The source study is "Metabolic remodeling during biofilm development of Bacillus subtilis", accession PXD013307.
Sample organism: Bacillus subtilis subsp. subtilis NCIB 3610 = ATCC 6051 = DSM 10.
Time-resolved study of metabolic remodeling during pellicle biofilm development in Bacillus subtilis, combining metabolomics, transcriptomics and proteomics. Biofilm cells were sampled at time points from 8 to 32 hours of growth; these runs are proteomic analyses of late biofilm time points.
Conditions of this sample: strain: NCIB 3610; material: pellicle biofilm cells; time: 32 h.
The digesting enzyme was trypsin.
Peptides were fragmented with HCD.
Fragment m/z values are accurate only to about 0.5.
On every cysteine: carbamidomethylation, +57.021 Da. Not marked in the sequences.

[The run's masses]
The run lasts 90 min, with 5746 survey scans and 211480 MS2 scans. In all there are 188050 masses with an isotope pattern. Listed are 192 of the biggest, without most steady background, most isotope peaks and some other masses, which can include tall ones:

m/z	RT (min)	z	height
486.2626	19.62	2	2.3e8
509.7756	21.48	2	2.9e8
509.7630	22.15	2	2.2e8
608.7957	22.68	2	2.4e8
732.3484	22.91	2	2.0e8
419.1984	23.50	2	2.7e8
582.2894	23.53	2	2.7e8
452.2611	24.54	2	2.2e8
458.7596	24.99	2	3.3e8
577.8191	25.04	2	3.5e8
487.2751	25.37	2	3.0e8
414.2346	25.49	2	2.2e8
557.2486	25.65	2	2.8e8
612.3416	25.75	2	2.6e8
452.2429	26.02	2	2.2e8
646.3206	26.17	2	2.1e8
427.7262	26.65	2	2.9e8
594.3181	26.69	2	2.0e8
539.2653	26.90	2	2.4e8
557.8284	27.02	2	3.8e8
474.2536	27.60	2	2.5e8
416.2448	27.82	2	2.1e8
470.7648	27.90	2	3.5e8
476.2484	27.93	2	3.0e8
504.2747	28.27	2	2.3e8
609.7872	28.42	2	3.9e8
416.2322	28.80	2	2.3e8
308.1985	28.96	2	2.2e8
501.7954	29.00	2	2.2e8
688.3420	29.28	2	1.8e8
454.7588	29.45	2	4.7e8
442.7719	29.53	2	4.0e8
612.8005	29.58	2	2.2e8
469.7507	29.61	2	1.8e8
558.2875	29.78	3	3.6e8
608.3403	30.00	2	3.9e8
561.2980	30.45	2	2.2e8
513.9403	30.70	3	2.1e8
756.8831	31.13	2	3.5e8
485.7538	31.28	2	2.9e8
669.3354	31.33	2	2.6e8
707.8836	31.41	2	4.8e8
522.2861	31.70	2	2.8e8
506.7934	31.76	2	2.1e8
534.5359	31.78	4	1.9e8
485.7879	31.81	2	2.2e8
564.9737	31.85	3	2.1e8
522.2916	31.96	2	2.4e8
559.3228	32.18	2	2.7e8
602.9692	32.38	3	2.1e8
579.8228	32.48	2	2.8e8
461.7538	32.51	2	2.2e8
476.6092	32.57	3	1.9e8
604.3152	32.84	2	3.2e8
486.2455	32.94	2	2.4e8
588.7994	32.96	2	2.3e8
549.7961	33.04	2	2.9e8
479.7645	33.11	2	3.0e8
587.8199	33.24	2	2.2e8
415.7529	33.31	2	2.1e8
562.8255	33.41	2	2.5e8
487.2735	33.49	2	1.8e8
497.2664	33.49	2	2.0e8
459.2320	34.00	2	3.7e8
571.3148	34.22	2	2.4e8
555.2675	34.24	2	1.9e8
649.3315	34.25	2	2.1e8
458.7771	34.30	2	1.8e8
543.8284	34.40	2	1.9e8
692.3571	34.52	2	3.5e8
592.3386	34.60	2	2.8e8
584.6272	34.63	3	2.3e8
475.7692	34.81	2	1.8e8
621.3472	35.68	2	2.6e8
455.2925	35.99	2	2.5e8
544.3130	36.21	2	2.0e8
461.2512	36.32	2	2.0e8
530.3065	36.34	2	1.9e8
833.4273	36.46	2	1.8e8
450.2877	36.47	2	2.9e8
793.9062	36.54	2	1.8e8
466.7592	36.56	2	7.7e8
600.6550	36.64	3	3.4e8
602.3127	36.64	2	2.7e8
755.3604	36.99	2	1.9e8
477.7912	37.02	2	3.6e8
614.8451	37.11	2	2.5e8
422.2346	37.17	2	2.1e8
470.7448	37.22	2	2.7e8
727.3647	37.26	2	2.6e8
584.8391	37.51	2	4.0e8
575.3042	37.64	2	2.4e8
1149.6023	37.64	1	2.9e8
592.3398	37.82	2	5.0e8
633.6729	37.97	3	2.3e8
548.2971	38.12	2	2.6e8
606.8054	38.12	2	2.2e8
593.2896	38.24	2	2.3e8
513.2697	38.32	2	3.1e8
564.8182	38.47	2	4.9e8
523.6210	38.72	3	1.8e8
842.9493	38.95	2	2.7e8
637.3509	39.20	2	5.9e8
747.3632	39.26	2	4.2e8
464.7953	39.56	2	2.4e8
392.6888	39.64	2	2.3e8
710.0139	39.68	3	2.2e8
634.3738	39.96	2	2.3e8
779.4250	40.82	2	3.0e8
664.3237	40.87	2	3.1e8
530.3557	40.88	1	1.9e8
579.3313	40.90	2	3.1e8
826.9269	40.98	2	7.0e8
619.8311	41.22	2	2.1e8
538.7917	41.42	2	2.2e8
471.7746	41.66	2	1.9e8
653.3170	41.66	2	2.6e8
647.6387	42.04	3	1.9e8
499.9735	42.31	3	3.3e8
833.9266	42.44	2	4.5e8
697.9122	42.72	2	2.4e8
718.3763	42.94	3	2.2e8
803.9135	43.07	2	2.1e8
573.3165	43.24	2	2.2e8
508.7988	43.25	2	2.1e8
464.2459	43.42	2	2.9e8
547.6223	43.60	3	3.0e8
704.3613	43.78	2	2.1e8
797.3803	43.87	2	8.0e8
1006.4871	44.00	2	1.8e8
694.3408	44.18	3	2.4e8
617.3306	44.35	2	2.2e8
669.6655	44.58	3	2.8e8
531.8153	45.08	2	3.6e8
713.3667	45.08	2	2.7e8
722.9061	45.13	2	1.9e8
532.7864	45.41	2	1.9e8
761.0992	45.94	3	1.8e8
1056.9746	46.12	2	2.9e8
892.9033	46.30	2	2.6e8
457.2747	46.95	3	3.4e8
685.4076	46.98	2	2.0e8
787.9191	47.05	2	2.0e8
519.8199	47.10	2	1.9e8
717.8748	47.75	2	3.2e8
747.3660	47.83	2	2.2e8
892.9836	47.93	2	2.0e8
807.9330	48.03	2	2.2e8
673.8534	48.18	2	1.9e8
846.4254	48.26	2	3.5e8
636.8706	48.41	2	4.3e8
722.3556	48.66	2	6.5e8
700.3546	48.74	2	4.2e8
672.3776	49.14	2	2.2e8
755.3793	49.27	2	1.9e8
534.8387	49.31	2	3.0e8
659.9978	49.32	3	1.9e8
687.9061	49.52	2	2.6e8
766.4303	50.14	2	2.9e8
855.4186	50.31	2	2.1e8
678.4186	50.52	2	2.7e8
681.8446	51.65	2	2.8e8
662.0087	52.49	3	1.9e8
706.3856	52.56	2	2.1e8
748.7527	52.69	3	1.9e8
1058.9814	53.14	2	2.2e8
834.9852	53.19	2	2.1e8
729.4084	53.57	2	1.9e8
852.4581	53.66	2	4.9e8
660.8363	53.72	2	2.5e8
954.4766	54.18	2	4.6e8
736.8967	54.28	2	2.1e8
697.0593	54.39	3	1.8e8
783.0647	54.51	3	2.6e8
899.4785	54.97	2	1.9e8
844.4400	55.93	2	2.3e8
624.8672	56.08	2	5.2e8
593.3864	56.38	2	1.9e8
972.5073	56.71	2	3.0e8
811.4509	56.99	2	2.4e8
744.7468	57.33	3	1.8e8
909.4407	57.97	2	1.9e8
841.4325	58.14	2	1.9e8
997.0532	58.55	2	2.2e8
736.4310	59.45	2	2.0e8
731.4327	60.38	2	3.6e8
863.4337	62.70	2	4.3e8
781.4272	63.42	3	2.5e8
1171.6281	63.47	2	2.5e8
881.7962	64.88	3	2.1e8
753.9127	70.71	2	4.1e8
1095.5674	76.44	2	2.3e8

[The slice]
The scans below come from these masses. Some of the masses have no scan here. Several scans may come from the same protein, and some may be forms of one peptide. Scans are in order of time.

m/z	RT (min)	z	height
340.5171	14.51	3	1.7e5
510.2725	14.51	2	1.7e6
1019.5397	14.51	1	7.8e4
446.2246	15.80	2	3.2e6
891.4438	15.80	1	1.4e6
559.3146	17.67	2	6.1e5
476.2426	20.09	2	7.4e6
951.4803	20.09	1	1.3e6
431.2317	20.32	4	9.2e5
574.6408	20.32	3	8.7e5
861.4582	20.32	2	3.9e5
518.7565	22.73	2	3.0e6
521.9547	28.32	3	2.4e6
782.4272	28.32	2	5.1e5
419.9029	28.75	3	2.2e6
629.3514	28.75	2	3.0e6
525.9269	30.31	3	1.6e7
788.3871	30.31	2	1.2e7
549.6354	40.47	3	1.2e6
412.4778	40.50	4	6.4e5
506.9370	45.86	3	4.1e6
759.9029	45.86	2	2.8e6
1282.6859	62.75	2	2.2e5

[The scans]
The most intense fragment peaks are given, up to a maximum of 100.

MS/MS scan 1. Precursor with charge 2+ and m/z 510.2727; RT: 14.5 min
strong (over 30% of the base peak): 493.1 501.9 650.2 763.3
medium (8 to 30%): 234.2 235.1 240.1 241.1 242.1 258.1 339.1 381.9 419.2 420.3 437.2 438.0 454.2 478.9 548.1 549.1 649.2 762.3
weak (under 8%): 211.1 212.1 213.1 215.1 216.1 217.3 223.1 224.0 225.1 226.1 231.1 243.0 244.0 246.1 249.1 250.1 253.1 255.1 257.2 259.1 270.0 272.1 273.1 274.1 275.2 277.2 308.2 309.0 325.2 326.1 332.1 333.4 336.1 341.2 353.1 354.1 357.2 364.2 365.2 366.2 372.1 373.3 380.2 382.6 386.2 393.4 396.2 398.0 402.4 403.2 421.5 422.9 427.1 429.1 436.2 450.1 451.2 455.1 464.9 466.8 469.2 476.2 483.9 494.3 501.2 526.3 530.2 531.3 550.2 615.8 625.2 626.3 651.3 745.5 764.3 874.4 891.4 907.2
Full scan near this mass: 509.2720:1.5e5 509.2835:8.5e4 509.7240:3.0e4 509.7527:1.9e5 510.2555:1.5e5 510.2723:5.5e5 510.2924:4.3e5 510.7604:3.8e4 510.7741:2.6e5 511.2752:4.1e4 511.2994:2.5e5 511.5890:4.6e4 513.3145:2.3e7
Interpreted peaks:
332.1  y3+ +GKK
419.2  y4+ +S
548.1  y5+ +E
649.2  y6+ +T
762.3  y7+ +L
381.9  y7++
258.1  b2+ +EQ
530.2  y5-H2O+
240.1  b2-H2O+
353.1  b3-H2O+
454.2  b4-H2O+
Best match: EQLTESGKK [0.99]

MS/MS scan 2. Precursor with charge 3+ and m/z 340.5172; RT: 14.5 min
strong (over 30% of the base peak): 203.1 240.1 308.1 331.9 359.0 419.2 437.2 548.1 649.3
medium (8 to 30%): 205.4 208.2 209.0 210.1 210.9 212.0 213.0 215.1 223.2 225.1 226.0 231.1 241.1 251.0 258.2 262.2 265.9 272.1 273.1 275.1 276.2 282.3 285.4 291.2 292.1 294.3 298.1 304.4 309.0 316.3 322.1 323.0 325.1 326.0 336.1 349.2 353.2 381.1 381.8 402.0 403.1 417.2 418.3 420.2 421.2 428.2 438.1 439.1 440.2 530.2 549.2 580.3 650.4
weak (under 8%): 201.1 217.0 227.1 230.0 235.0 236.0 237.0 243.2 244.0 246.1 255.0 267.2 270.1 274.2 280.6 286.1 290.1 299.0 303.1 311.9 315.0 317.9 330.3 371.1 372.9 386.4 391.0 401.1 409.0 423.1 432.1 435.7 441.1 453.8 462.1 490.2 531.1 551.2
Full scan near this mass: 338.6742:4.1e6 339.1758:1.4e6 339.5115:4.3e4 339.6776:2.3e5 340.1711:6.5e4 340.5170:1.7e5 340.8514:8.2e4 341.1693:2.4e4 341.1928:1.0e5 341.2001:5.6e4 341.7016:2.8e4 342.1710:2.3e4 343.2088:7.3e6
Same neutral mass as scan 1, at another charge and at about the same time. Shared peaks include scan 1's y4+, y5+, y6+ and y7++.
Interpreted peaks:
275.1  y2+ +KK
419.2  y4+ +SG
210.1  y4++
548.1  y5+ +E
649.3  y6+ +T
325.1  y6++
381.8  y7++ +L
371.1  b3+ +EQL
437.2  b8++
240.1  b2-H2O+
258.2  b2+ or y2-NH3+
420.2  y4+ isotope
549.2  y5+ isotope
650.4  y6+ isotope
Best match: EQLTESGKK [0.99]

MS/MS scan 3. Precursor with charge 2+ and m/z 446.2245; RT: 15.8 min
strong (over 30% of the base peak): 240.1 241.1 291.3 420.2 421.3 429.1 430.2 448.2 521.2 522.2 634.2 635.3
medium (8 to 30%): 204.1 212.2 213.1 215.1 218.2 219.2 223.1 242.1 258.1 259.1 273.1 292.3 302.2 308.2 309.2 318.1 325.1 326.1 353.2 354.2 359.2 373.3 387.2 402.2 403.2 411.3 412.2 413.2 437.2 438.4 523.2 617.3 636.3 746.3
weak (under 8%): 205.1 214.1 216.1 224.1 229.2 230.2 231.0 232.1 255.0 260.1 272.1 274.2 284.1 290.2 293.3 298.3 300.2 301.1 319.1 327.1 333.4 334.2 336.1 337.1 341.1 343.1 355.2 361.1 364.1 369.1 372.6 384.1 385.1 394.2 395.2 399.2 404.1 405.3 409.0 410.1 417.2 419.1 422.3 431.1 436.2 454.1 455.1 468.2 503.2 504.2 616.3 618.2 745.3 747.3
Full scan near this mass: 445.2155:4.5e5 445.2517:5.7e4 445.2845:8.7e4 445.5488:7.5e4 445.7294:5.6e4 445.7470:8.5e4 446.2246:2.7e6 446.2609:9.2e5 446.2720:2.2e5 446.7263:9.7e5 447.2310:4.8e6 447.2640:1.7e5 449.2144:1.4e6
Against scan 2, the neutral mass is about 128.10 Da lighter. Moved by the same mass: scan 2's y4+ to 291.3 (y3+ here), y5+ to 420.2 (y4+ here), y6+ to 521.2 (y5+ here).
Interpreted peaks:
204.1  y2+ +GK
291.3  y3+ +S
420.2  y4+ +E
521.2  y5+ +T
634.2  y6+ +L
258.1  b2+ +EQ
273.1  y3-H2O+
402.2  y4-H2O+
403.2  y4-NH3+
503.2  y5-H2O+
616.3  y6-H2O+
617.3  y6-NH3+
240.1  b2-H2O+
353.2  b3-H2O+
437.2  precursor-H2O++
404.1  y4-NH3+ isotope
618.2  y6-NH3+ isotope
Best match: EQLTESGK [0.99]

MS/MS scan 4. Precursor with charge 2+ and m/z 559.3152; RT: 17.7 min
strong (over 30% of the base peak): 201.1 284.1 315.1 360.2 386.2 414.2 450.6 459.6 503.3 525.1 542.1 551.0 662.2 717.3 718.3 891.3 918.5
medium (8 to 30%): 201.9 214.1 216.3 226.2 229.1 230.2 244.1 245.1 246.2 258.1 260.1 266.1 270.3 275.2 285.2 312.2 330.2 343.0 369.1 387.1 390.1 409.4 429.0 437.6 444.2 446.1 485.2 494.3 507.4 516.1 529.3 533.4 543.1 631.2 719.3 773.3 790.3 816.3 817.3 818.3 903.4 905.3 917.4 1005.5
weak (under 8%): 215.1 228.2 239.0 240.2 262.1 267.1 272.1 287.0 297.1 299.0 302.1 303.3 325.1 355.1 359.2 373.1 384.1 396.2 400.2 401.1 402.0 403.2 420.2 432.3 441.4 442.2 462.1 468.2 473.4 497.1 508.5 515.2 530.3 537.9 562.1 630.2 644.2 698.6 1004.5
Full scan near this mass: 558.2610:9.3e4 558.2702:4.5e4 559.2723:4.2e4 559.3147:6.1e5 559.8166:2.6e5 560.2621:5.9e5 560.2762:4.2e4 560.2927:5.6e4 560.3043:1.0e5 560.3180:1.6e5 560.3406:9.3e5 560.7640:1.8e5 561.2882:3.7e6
Interpreted peaks:
244.1  y2+ +PK
400.2  y3+ +R
529.3  y4+ +E
630.2  y5+ +T
717.3  y6+ +S
359.2  y6++
816.3  y7+ +V
917.4  y8+ +T
459.6  y8++
1004.5  y9+ +S
201.1  b2+ +IS
302.1  b3+ +T
718.3  b7+
284.1  b3-H2O+
373.1  a4+
719.3  b7+ isotope
Best match: ISTVSTERPK [0.99]

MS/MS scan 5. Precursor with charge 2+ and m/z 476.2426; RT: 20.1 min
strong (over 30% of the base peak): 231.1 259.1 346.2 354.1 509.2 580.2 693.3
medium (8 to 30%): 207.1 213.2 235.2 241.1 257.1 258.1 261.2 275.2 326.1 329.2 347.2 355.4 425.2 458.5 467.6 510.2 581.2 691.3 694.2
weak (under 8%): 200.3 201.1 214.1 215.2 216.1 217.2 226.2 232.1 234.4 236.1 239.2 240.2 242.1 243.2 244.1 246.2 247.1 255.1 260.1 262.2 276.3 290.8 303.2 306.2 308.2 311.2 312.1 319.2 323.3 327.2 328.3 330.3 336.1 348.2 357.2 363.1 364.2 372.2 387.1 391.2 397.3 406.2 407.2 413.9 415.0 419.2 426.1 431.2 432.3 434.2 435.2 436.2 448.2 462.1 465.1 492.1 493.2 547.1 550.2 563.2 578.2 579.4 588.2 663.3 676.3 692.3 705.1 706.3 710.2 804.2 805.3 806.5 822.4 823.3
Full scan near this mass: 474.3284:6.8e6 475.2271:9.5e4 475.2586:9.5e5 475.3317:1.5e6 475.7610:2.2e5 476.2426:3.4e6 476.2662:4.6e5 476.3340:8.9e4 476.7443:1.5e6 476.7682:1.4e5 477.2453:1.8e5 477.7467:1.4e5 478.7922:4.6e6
Interpreted peaks:
275.2  y2+ +QK
346.2  y3+ +A
509.2  y4+ +Y
580.2  y5+ +A
693.3  y6+ +I
822.4  y7+ +E
259.1  b2+ +EE
372.2  b3+ +I
257.1  y2-H2O+
258.1  y2-NH3+
329.2  y3-NH3+
676.3  y6-NH3+
241.1  b2-H2O+
354.1  b3-H2O+
425.2  b4-H2O+
588.2  b5-H2O+
231.1  a2+
426.1  b4-H2O+ isotope
510.2  y4+ isotope
581.2  y5+ isotope
694.2  y6+ isotope
823.3  y7+ isotope
Best match: EEIAYAQK [0.99]

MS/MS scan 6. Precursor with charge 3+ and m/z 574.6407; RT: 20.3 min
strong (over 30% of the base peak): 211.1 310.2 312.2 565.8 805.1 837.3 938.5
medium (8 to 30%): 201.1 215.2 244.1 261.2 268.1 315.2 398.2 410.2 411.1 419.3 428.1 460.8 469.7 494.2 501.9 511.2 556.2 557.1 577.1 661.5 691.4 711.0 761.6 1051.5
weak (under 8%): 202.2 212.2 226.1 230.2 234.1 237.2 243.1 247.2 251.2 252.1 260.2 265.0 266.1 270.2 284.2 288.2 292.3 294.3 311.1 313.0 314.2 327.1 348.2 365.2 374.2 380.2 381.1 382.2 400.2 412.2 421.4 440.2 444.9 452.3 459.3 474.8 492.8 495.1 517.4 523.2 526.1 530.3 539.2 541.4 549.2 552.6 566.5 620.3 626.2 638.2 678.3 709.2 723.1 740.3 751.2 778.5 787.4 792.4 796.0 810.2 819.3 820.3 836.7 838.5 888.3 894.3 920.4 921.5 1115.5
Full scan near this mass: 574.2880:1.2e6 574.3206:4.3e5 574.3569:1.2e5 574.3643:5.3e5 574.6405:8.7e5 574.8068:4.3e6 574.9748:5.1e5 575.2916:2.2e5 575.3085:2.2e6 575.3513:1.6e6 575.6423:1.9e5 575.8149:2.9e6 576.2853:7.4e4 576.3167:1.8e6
Relative to scan 4, this peptide measures about 604.28 Da heavier. Recurring here: scan 4's b2+. Moved by the same mass, divided by the ion's charge: that scan's y6++ to 661.5 (y11++ here), y8++ to 761.6 (y13++ here).
Interpreted peaks:
234.1  y2+ +SK
494.2  y4+ +PY
312.2  y5++ +E
661.5  y11++
711.0  y12++ +V
761.6  y13++ +T
805.1  y14++ +S
201.1  b2+ +IS
495.1  y4+ isotope
Best match: ISTVSTERPKEPYSK [0.90]

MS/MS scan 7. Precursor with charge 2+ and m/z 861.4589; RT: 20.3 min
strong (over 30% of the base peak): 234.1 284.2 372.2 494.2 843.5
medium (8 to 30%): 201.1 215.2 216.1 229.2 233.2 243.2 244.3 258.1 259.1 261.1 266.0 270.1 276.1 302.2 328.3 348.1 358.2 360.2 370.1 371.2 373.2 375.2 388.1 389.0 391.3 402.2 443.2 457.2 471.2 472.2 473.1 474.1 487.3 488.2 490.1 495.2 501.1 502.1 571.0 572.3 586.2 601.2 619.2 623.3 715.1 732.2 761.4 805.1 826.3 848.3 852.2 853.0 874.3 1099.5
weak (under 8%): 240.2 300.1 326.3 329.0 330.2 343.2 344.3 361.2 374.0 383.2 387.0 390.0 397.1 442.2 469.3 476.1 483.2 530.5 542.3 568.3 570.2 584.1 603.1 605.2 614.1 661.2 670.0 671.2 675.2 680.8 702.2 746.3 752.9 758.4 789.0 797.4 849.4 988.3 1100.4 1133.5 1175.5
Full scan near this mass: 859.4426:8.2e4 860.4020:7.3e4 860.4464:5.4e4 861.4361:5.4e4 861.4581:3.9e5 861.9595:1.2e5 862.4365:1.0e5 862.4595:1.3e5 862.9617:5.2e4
Same neutral mass as scan 6, in a different charge state and at about the same time. Recurring here: scan 6's b2+, y2+, y4+, y13++ and y14++.
Interpreted peaks:
234.1  y2+ +SK
397.1  y3+ +Y
494.2  y4+ +P
623.3  y5+ +E
848.3  y7+ +PK
1133.5  y9+ +ER
761.4  y13++
805.1  y14++ +S
201.1  b2+ +IS
302.2  b3+ +T
874.3  b8+
1099.5  b10+ +PK
216.1  y2-H2O+
605.2  y5-H2O+
284.2  b3-H2O+
383.2  b4-H2O+
495.2  y4+ isotope
849.4  y7+ isotope
1100.4  b10+ isotope
Best match: ISTVSTERPKEPYSK [0.99]

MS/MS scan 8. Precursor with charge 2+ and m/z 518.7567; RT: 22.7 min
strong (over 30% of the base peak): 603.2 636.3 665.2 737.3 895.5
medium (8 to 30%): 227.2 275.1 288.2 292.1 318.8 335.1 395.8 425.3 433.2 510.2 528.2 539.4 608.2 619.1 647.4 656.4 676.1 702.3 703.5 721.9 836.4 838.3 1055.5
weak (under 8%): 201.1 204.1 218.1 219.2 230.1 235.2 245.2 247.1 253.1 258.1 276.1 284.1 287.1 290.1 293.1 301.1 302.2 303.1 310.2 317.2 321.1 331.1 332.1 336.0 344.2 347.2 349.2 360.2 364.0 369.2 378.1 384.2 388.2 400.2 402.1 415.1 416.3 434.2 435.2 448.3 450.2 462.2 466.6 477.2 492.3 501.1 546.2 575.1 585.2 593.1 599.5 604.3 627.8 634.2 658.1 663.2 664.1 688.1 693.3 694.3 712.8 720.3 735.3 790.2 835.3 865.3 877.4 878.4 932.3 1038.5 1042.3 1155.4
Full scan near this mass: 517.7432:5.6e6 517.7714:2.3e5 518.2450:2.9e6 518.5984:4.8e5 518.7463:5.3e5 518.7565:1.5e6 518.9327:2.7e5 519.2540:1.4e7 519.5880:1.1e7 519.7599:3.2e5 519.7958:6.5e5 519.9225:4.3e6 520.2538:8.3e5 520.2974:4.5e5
Interpreted peaks:
204.1  y2+ +GK
433.2  y4+ +ND
546.2  y5+ +I
603.2  y6+ +G
702.3  y7+ +V
865.3  y8+ +Y
335.1  b3+ +NGY
604.3  b6+ +VGI
415.1  y4-H2O+
528.2  y5-H2O+
585.2  y6-H2O+
703.5  y7+ isotope
Best match: NGYVGINDGK [0.99]

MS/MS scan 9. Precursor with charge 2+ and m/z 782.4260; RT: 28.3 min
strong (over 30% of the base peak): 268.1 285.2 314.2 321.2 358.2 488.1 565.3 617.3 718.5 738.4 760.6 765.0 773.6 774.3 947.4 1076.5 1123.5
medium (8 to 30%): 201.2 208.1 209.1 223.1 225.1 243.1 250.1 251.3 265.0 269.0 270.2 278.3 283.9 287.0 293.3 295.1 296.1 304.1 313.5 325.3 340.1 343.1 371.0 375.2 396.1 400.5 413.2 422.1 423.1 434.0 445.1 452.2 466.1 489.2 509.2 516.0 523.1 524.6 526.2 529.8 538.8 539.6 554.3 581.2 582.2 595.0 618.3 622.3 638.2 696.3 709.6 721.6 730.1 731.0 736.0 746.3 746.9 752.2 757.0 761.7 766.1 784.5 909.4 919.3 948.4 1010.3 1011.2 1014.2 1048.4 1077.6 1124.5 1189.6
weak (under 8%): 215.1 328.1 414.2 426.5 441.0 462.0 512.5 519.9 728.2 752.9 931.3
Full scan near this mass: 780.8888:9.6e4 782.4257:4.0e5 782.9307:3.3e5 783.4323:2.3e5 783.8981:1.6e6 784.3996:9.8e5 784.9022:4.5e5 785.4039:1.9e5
Interpreted peaks:
304.1  y2+ +ER
375.2  y3+ +A
488.1  y4+ +I
617.3  y5+ +E
746.3  y6+ +E
909.4  y7+ +Y
1010.3  y8+ +T
1123.5  y9+ +L
718.5  y12++ +RGV
285.2  b2+ +KR
441.0  b4+ +GV
554.3  b5+ +L
328.1  b6++ +T
947.4  b8+ +YE
1076.5  b9+ +E
1189.6  b10+ +I
728.2  y6-H2O+
268.1  b2-NH3+
314.2  a3+
413.2  a4+
773.6  precursor-H2O++
774.3  precursor-NH3++
489.2  y4+ isotope
618.3  y5+ isotope
948.4  b8+ isotope
1011.2  y8+ isotope
1077.6  b9+ isotope
1124.5  y9+ isotope
Best match: KRGVLTYEEIAER [0.99]

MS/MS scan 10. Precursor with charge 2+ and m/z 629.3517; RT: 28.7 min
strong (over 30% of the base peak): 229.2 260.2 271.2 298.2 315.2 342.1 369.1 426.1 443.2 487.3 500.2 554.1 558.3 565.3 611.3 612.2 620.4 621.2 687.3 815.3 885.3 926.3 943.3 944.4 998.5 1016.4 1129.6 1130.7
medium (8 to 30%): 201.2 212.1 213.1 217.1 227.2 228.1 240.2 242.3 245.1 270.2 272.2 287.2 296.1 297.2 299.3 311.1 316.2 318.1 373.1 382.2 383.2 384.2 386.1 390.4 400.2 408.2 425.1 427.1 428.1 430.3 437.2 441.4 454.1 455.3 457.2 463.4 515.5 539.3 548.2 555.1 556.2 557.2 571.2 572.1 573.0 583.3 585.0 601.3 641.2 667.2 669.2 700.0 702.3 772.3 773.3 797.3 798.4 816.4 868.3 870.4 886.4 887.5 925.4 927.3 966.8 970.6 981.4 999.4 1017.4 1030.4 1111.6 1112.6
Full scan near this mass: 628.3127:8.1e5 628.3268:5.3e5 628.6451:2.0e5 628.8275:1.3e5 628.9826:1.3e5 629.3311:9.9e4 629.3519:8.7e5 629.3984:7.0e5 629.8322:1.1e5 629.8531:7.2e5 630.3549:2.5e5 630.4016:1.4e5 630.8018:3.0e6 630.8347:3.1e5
Interpreted peaks:
260.2  y2+ +IK
373.1  y3+ +L
430.3  y4+ +G
487.3  y5+ +G
558.3  y6+ +A
687.3  y7+ +E
815.3  y8+ +Q
408.2  y8++
943.3  y9+ +Q
1129.6  y10+ +W
565.3  y10++
315.2  b2+ +KW
443.2  b3+ +Q
571.2  b4+ +Q
885.3  b8+
998.5  b9+ +L
1111.6  b10+ +I
798.4  y8-NH3+
426.1  b3-NH3+
981.4  b9-NH3+
287.2  a2+
620.4  precursor-H2O++
816.4  y8+ isotope
886.4  b8+ isotope
944.4  y9+ isotope
999.4  b9+ isotope
1130.7  y10+ isotope
Best match: KWQQEAGGLIK [0.99]

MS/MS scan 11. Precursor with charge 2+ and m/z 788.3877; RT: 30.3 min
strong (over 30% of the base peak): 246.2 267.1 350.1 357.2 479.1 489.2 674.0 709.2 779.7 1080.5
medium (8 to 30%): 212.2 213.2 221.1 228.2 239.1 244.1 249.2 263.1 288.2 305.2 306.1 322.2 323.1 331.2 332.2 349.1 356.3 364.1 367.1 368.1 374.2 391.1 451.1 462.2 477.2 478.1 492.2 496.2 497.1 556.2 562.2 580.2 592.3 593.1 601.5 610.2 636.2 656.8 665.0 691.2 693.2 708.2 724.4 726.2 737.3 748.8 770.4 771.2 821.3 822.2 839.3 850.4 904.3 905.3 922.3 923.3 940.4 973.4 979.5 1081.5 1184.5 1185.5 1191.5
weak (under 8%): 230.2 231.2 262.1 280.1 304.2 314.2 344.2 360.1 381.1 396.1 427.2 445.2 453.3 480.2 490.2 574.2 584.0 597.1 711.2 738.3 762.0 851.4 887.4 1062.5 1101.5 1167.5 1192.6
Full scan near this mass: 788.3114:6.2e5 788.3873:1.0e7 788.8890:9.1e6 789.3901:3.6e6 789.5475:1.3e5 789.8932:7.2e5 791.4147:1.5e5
Interpreted peaks:
246.2  y2+ +VK
374.2  y3+ +Q
489.2  y4+ +D
636.2  y5+ +F
737.3  y6+ +T
850.4  y7+ +L
979.5  y8+ +E
1080.5  y9+ +T
674.0  y11++ +HE
724.4  y12++ +T
230.2  b2+ +QT
367.1  b3+ +H
496.2  b4+ +E
597.1  b5+ +T
726.2  b6+ +E
839.3  b7+ +L
940.4  b8+ +T
360.1  y6-H2O++
1062.5  y9-H2O+
1191.5  y10-H2O+
349.1  b3-H2O+
350.1  b3-NH3+
478.1  b4-H2O+
479.1  b4-NH3+
580.2  b5-NH3+
708.2  b6-H2O+
709.2  b6-NH3+
821.3  b7-H2O+
922.3  b8-H2O+
1184.5  b10-H2O+
779.7  precursor-H2O++
480.2  b4-NH3+ isotope
738.3  y6+ isotope
851.4  y7+ isotope
1081.5  y9+ isotope
1185.5  b10-H2O+ isotope
Best match: QTHETELTFDQVK [0.99]

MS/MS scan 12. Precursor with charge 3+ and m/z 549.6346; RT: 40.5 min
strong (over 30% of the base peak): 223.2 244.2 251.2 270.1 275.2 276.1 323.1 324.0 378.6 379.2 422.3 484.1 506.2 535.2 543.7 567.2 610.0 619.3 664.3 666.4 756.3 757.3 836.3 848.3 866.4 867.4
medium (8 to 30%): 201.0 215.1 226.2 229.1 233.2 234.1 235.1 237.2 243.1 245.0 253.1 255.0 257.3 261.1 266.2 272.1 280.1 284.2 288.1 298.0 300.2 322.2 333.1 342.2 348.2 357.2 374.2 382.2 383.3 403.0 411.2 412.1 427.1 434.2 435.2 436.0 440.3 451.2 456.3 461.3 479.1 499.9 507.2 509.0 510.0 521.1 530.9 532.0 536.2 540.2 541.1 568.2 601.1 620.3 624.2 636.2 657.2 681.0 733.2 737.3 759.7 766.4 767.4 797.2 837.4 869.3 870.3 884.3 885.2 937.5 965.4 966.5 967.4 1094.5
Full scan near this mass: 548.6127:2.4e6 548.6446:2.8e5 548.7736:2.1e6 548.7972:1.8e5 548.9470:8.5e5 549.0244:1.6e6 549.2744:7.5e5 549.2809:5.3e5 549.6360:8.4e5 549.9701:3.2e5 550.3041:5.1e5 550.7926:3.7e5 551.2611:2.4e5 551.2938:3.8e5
Interpreted peaks:
275.2  y2+ +KK
422.3  y3+ +F
535.2  y4+ +L
664.3  y5+ +E
382.2  y6++ +V
965.4  y8+ +SD
532.0  y9++ +P
610.0  y10++ +R
666.4  y11++ +I
759.7  y12++ +W
884.3  b7+
298.0  b2-H2O+
411.2  b3-H2O+
543.7  precursor-H2O+++
536.2  y4+ isotope
966.5  y8+ isotope
Best match: EWIRPSDVELFKK [0.99]

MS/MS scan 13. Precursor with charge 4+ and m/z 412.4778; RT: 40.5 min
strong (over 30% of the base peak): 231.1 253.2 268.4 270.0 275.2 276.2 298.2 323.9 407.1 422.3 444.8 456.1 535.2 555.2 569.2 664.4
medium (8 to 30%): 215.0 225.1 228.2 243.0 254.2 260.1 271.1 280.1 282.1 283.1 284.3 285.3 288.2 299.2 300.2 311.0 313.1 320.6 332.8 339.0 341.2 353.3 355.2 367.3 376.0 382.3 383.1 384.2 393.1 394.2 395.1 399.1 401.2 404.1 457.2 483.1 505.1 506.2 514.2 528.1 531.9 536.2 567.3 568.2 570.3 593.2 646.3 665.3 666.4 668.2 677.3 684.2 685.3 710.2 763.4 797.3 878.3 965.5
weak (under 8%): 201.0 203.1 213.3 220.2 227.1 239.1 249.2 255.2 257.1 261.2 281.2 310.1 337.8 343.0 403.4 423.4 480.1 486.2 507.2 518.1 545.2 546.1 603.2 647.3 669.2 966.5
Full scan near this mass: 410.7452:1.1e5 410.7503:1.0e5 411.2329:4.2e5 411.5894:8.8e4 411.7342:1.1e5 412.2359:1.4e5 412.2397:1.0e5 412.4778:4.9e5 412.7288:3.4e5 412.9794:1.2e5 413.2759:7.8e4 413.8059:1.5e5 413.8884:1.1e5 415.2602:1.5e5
Same neutral mass as scan 12, in a different charge state and at about the same time. Shared peaks include scan 12's y2+, y3+, y4+, y5+, y6++, y8+ and y9++.
Interpreted peaks:
275.2  y2+ +KK
422.3  y3+ +F
535.2  y4+ +L
268.4  y4++
664.4  y5+ +E
763.4  y6+ +V
382.3  y6++
965.5  y8+ +SD
531.9  y9++ +P
407.1  y10+++ +R
444.8  y11+++ +I
646.3  y5-H2O+
298.2  b2-H2O+
567.3  b4-H2O+
423.4  y3+ isotope
536.2  y4+ isotope
568.2  b4-H2O+ isotope
665.3  y5+ isotope
Best match: EWIRPSDVELFKK [0.99]

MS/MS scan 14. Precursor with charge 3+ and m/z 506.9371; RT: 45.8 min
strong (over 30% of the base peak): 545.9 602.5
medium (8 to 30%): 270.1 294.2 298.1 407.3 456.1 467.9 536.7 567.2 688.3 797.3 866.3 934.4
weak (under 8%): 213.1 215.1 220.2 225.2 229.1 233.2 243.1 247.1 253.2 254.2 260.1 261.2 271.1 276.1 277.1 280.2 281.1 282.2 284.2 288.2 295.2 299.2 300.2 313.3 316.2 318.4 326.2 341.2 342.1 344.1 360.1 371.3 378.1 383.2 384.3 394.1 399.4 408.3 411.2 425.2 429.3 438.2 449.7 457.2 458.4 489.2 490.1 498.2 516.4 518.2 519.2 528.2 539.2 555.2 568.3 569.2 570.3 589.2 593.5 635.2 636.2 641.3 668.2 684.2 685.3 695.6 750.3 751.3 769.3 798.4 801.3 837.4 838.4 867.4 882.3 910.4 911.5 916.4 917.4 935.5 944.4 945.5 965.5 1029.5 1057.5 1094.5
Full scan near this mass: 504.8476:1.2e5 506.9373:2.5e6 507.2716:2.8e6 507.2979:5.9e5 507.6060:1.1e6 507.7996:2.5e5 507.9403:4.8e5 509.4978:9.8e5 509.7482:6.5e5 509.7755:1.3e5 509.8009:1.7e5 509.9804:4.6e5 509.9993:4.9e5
Against scan 12, this peptide measures about 128.09 Da lighter. Shifted by that mass, divided by the ion's charge: scan 12's y3+ to 294.2 (y2+ here), y4+ to 407.3 (y3+ here), y8+ to 837.4 (y7+ here), y9++ to 467.9 (y8++ here), y10++ to 545.9 (y9++ here).
Interpreted peaks:
294.2  y2+ +FK
407.3  y3+ +L
635.2  y5+ +VE
750.3  y6+ +D
837.4  y7+ +S
934.4  y8+ +P
467.9  y8++
545.9  y9++ +R
602.5  y10++ +I
695.6  y11++ +W
316.2  b2+ +EW
769.3  b6+
518.2  y4-H2O+
298.1  b2-H2O+
567.2  b4-H2O+
866.3  b7-H2O+
288.2  a2+
408.3  y3+ isotope
519.2  y4-H2O+ isotope
636.2  y5+ isotope
838.4  y7+ isotope
935.5  y8+ isotope
Best match: EWIRPSDVELFK [0.99]

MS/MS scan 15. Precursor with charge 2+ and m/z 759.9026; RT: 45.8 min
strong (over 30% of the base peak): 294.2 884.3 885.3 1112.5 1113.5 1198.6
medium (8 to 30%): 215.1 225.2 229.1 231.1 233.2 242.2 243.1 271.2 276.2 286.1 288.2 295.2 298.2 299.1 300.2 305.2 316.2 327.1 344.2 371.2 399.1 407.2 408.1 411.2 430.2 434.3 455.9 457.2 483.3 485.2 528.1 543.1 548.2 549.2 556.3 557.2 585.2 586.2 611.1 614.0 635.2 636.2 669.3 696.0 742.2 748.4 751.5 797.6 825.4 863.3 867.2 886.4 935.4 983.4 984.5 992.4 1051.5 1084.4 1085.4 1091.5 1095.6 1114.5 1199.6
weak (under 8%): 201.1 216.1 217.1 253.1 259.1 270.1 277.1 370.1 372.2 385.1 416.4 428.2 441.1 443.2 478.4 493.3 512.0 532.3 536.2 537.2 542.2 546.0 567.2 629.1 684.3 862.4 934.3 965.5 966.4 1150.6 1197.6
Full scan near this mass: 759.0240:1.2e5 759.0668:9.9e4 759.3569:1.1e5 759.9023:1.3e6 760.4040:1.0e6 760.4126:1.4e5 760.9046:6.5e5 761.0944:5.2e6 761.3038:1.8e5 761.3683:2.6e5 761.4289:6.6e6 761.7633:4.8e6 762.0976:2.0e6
Same neutral mass as scan 14, in a different charge state and at about the same time. Recurring here: scan 14's b2+, y2+, y3+, y5+, y8+ and y9++.
Interpreted peaks:
294.2  y2+ +FK
407.2  y3+ +L
536.2  y4+ +E
635.2  y5+ +V
934.3  y8+ +PSD
546.0  y9++ +R
316.2  b2+ +EW
585.2  b4+ +IR
884.3  b7+ +PSD
983.4  b8+ +V
1112.5  b9+ +E
276.2  y2-H2O+
298.2  b2-H2O+
411.2  b3-H2O+
567.2  b4-H2O+
965.5  b8-H2O+
966.4  b8-NH3+
288.2  a2+
1197.6  a10+
Best match: EWIRPSDVELFK [0.99]

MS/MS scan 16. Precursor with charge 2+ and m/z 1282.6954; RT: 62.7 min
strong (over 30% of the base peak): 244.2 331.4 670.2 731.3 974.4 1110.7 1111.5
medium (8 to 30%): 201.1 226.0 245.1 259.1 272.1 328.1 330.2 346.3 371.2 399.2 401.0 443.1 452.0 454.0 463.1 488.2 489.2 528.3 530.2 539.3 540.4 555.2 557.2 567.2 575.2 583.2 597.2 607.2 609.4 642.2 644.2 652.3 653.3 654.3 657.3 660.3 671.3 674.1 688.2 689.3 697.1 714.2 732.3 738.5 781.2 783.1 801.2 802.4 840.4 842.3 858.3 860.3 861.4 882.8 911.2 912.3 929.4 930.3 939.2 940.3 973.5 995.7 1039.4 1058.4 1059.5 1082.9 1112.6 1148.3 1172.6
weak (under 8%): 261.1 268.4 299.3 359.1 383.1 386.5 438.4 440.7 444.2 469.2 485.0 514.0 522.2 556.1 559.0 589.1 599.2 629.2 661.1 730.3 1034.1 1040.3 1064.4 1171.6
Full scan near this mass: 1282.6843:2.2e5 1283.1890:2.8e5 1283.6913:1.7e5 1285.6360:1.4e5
Interpreted peaks:
244.2  y2+ +PK
331.4  y3+ +S
731.3  y7+
860.3  y8+ +E
973.5  y9+ +L
1110.7  y10+ +H
939.2  y18++
995.7  y19++ +L
272.1  b3+ +AAE
401.0  b4+ +E
488.2  b5+ +S
575.2  b6+ +S
688.2  b7+ +L
801.2  b8+ +L
858.3  b9+ +G
929.4  b10+ +A
1058.4  b11+ +E
1171.6  b12+ +L
226.0  y2-H2O+
657.3  y6-NH3+
383.1  b4-H2O+
557.2  b6-H2O+
670.2  b7-H2O+
840.4  b9-H2O+
660.3  a7+
489.2  b5+ isotope
689.3  b7+ isotope
732.3  y7+ isotope
802.4  b8+ isotope
861.4  y8+ isotope
930.3  b10+ isotope
1059.5  b11+ isotope
1111.5  y10+ isotope
Best match: AAEESSLLGAELLGIHLEGPFVSPK [0.90]

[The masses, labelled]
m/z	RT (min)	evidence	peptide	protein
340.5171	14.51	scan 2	EQLTESGKK	sigA
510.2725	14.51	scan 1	EQLTESGKK	sigA
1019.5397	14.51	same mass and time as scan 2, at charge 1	EQLTESGKK	sigA
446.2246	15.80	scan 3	EQLTESGK	sigA
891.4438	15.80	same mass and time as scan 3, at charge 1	EQLTESGK	sigA
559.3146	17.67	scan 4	ISTVSTERPK	nagA
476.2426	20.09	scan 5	EEIAYAQK	sigA
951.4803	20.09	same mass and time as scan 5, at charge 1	EEIAYAQK	sigA
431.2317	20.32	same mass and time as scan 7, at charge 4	ISTVSTERPKEPYSK	nagA
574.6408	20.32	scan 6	ISTVSTERPKEPYSK	nagA
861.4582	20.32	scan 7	ISTVSTERPKEPYSK	nagA
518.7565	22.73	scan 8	NGYVGINDGK	nagA
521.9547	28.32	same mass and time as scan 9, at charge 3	KRGVLTYEEIAER	sigA
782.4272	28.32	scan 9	KRGVLTYEEIAER	sigA
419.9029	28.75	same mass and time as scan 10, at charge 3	KWQQEAGGLIK	nagA
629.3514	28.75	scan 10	KWQQEAGGLIK	nagA
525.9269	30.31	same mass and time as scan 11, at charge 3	QTHETELTFDQVK	sigA
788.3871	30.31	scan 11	QTHETELTFDQVK	sigA
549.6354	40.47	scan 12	EWIRPSDVELFKK	nagA
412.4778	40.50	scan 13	EWIRPSDVELFKK	nagA
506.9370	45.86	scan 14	EWIRPSDVELFK	nagA
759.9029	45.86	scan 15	EWIRPSDVELFK	nagA
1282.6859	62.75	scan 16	AAEESSLLGAELLGIHLEGPFVSPK	nagA

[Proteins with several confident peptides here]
- Scans 1, 2, 3, 5, 9 and 11: 5 peptides of RNA polymerase sigma factor SigA (sigA, P06224). These scans cover residues 5-38 and 119-126 of its 371 residues.
- Scans 4, 6, 7, 8, 10, 12, 13, 14, 15 and 16: 7 peptides of N-acetylglucosamine-6-phosphate deacetylase (nagA, O34450). These scans cover residues 21-45, 119-143 and 151-173 of its 396 residues.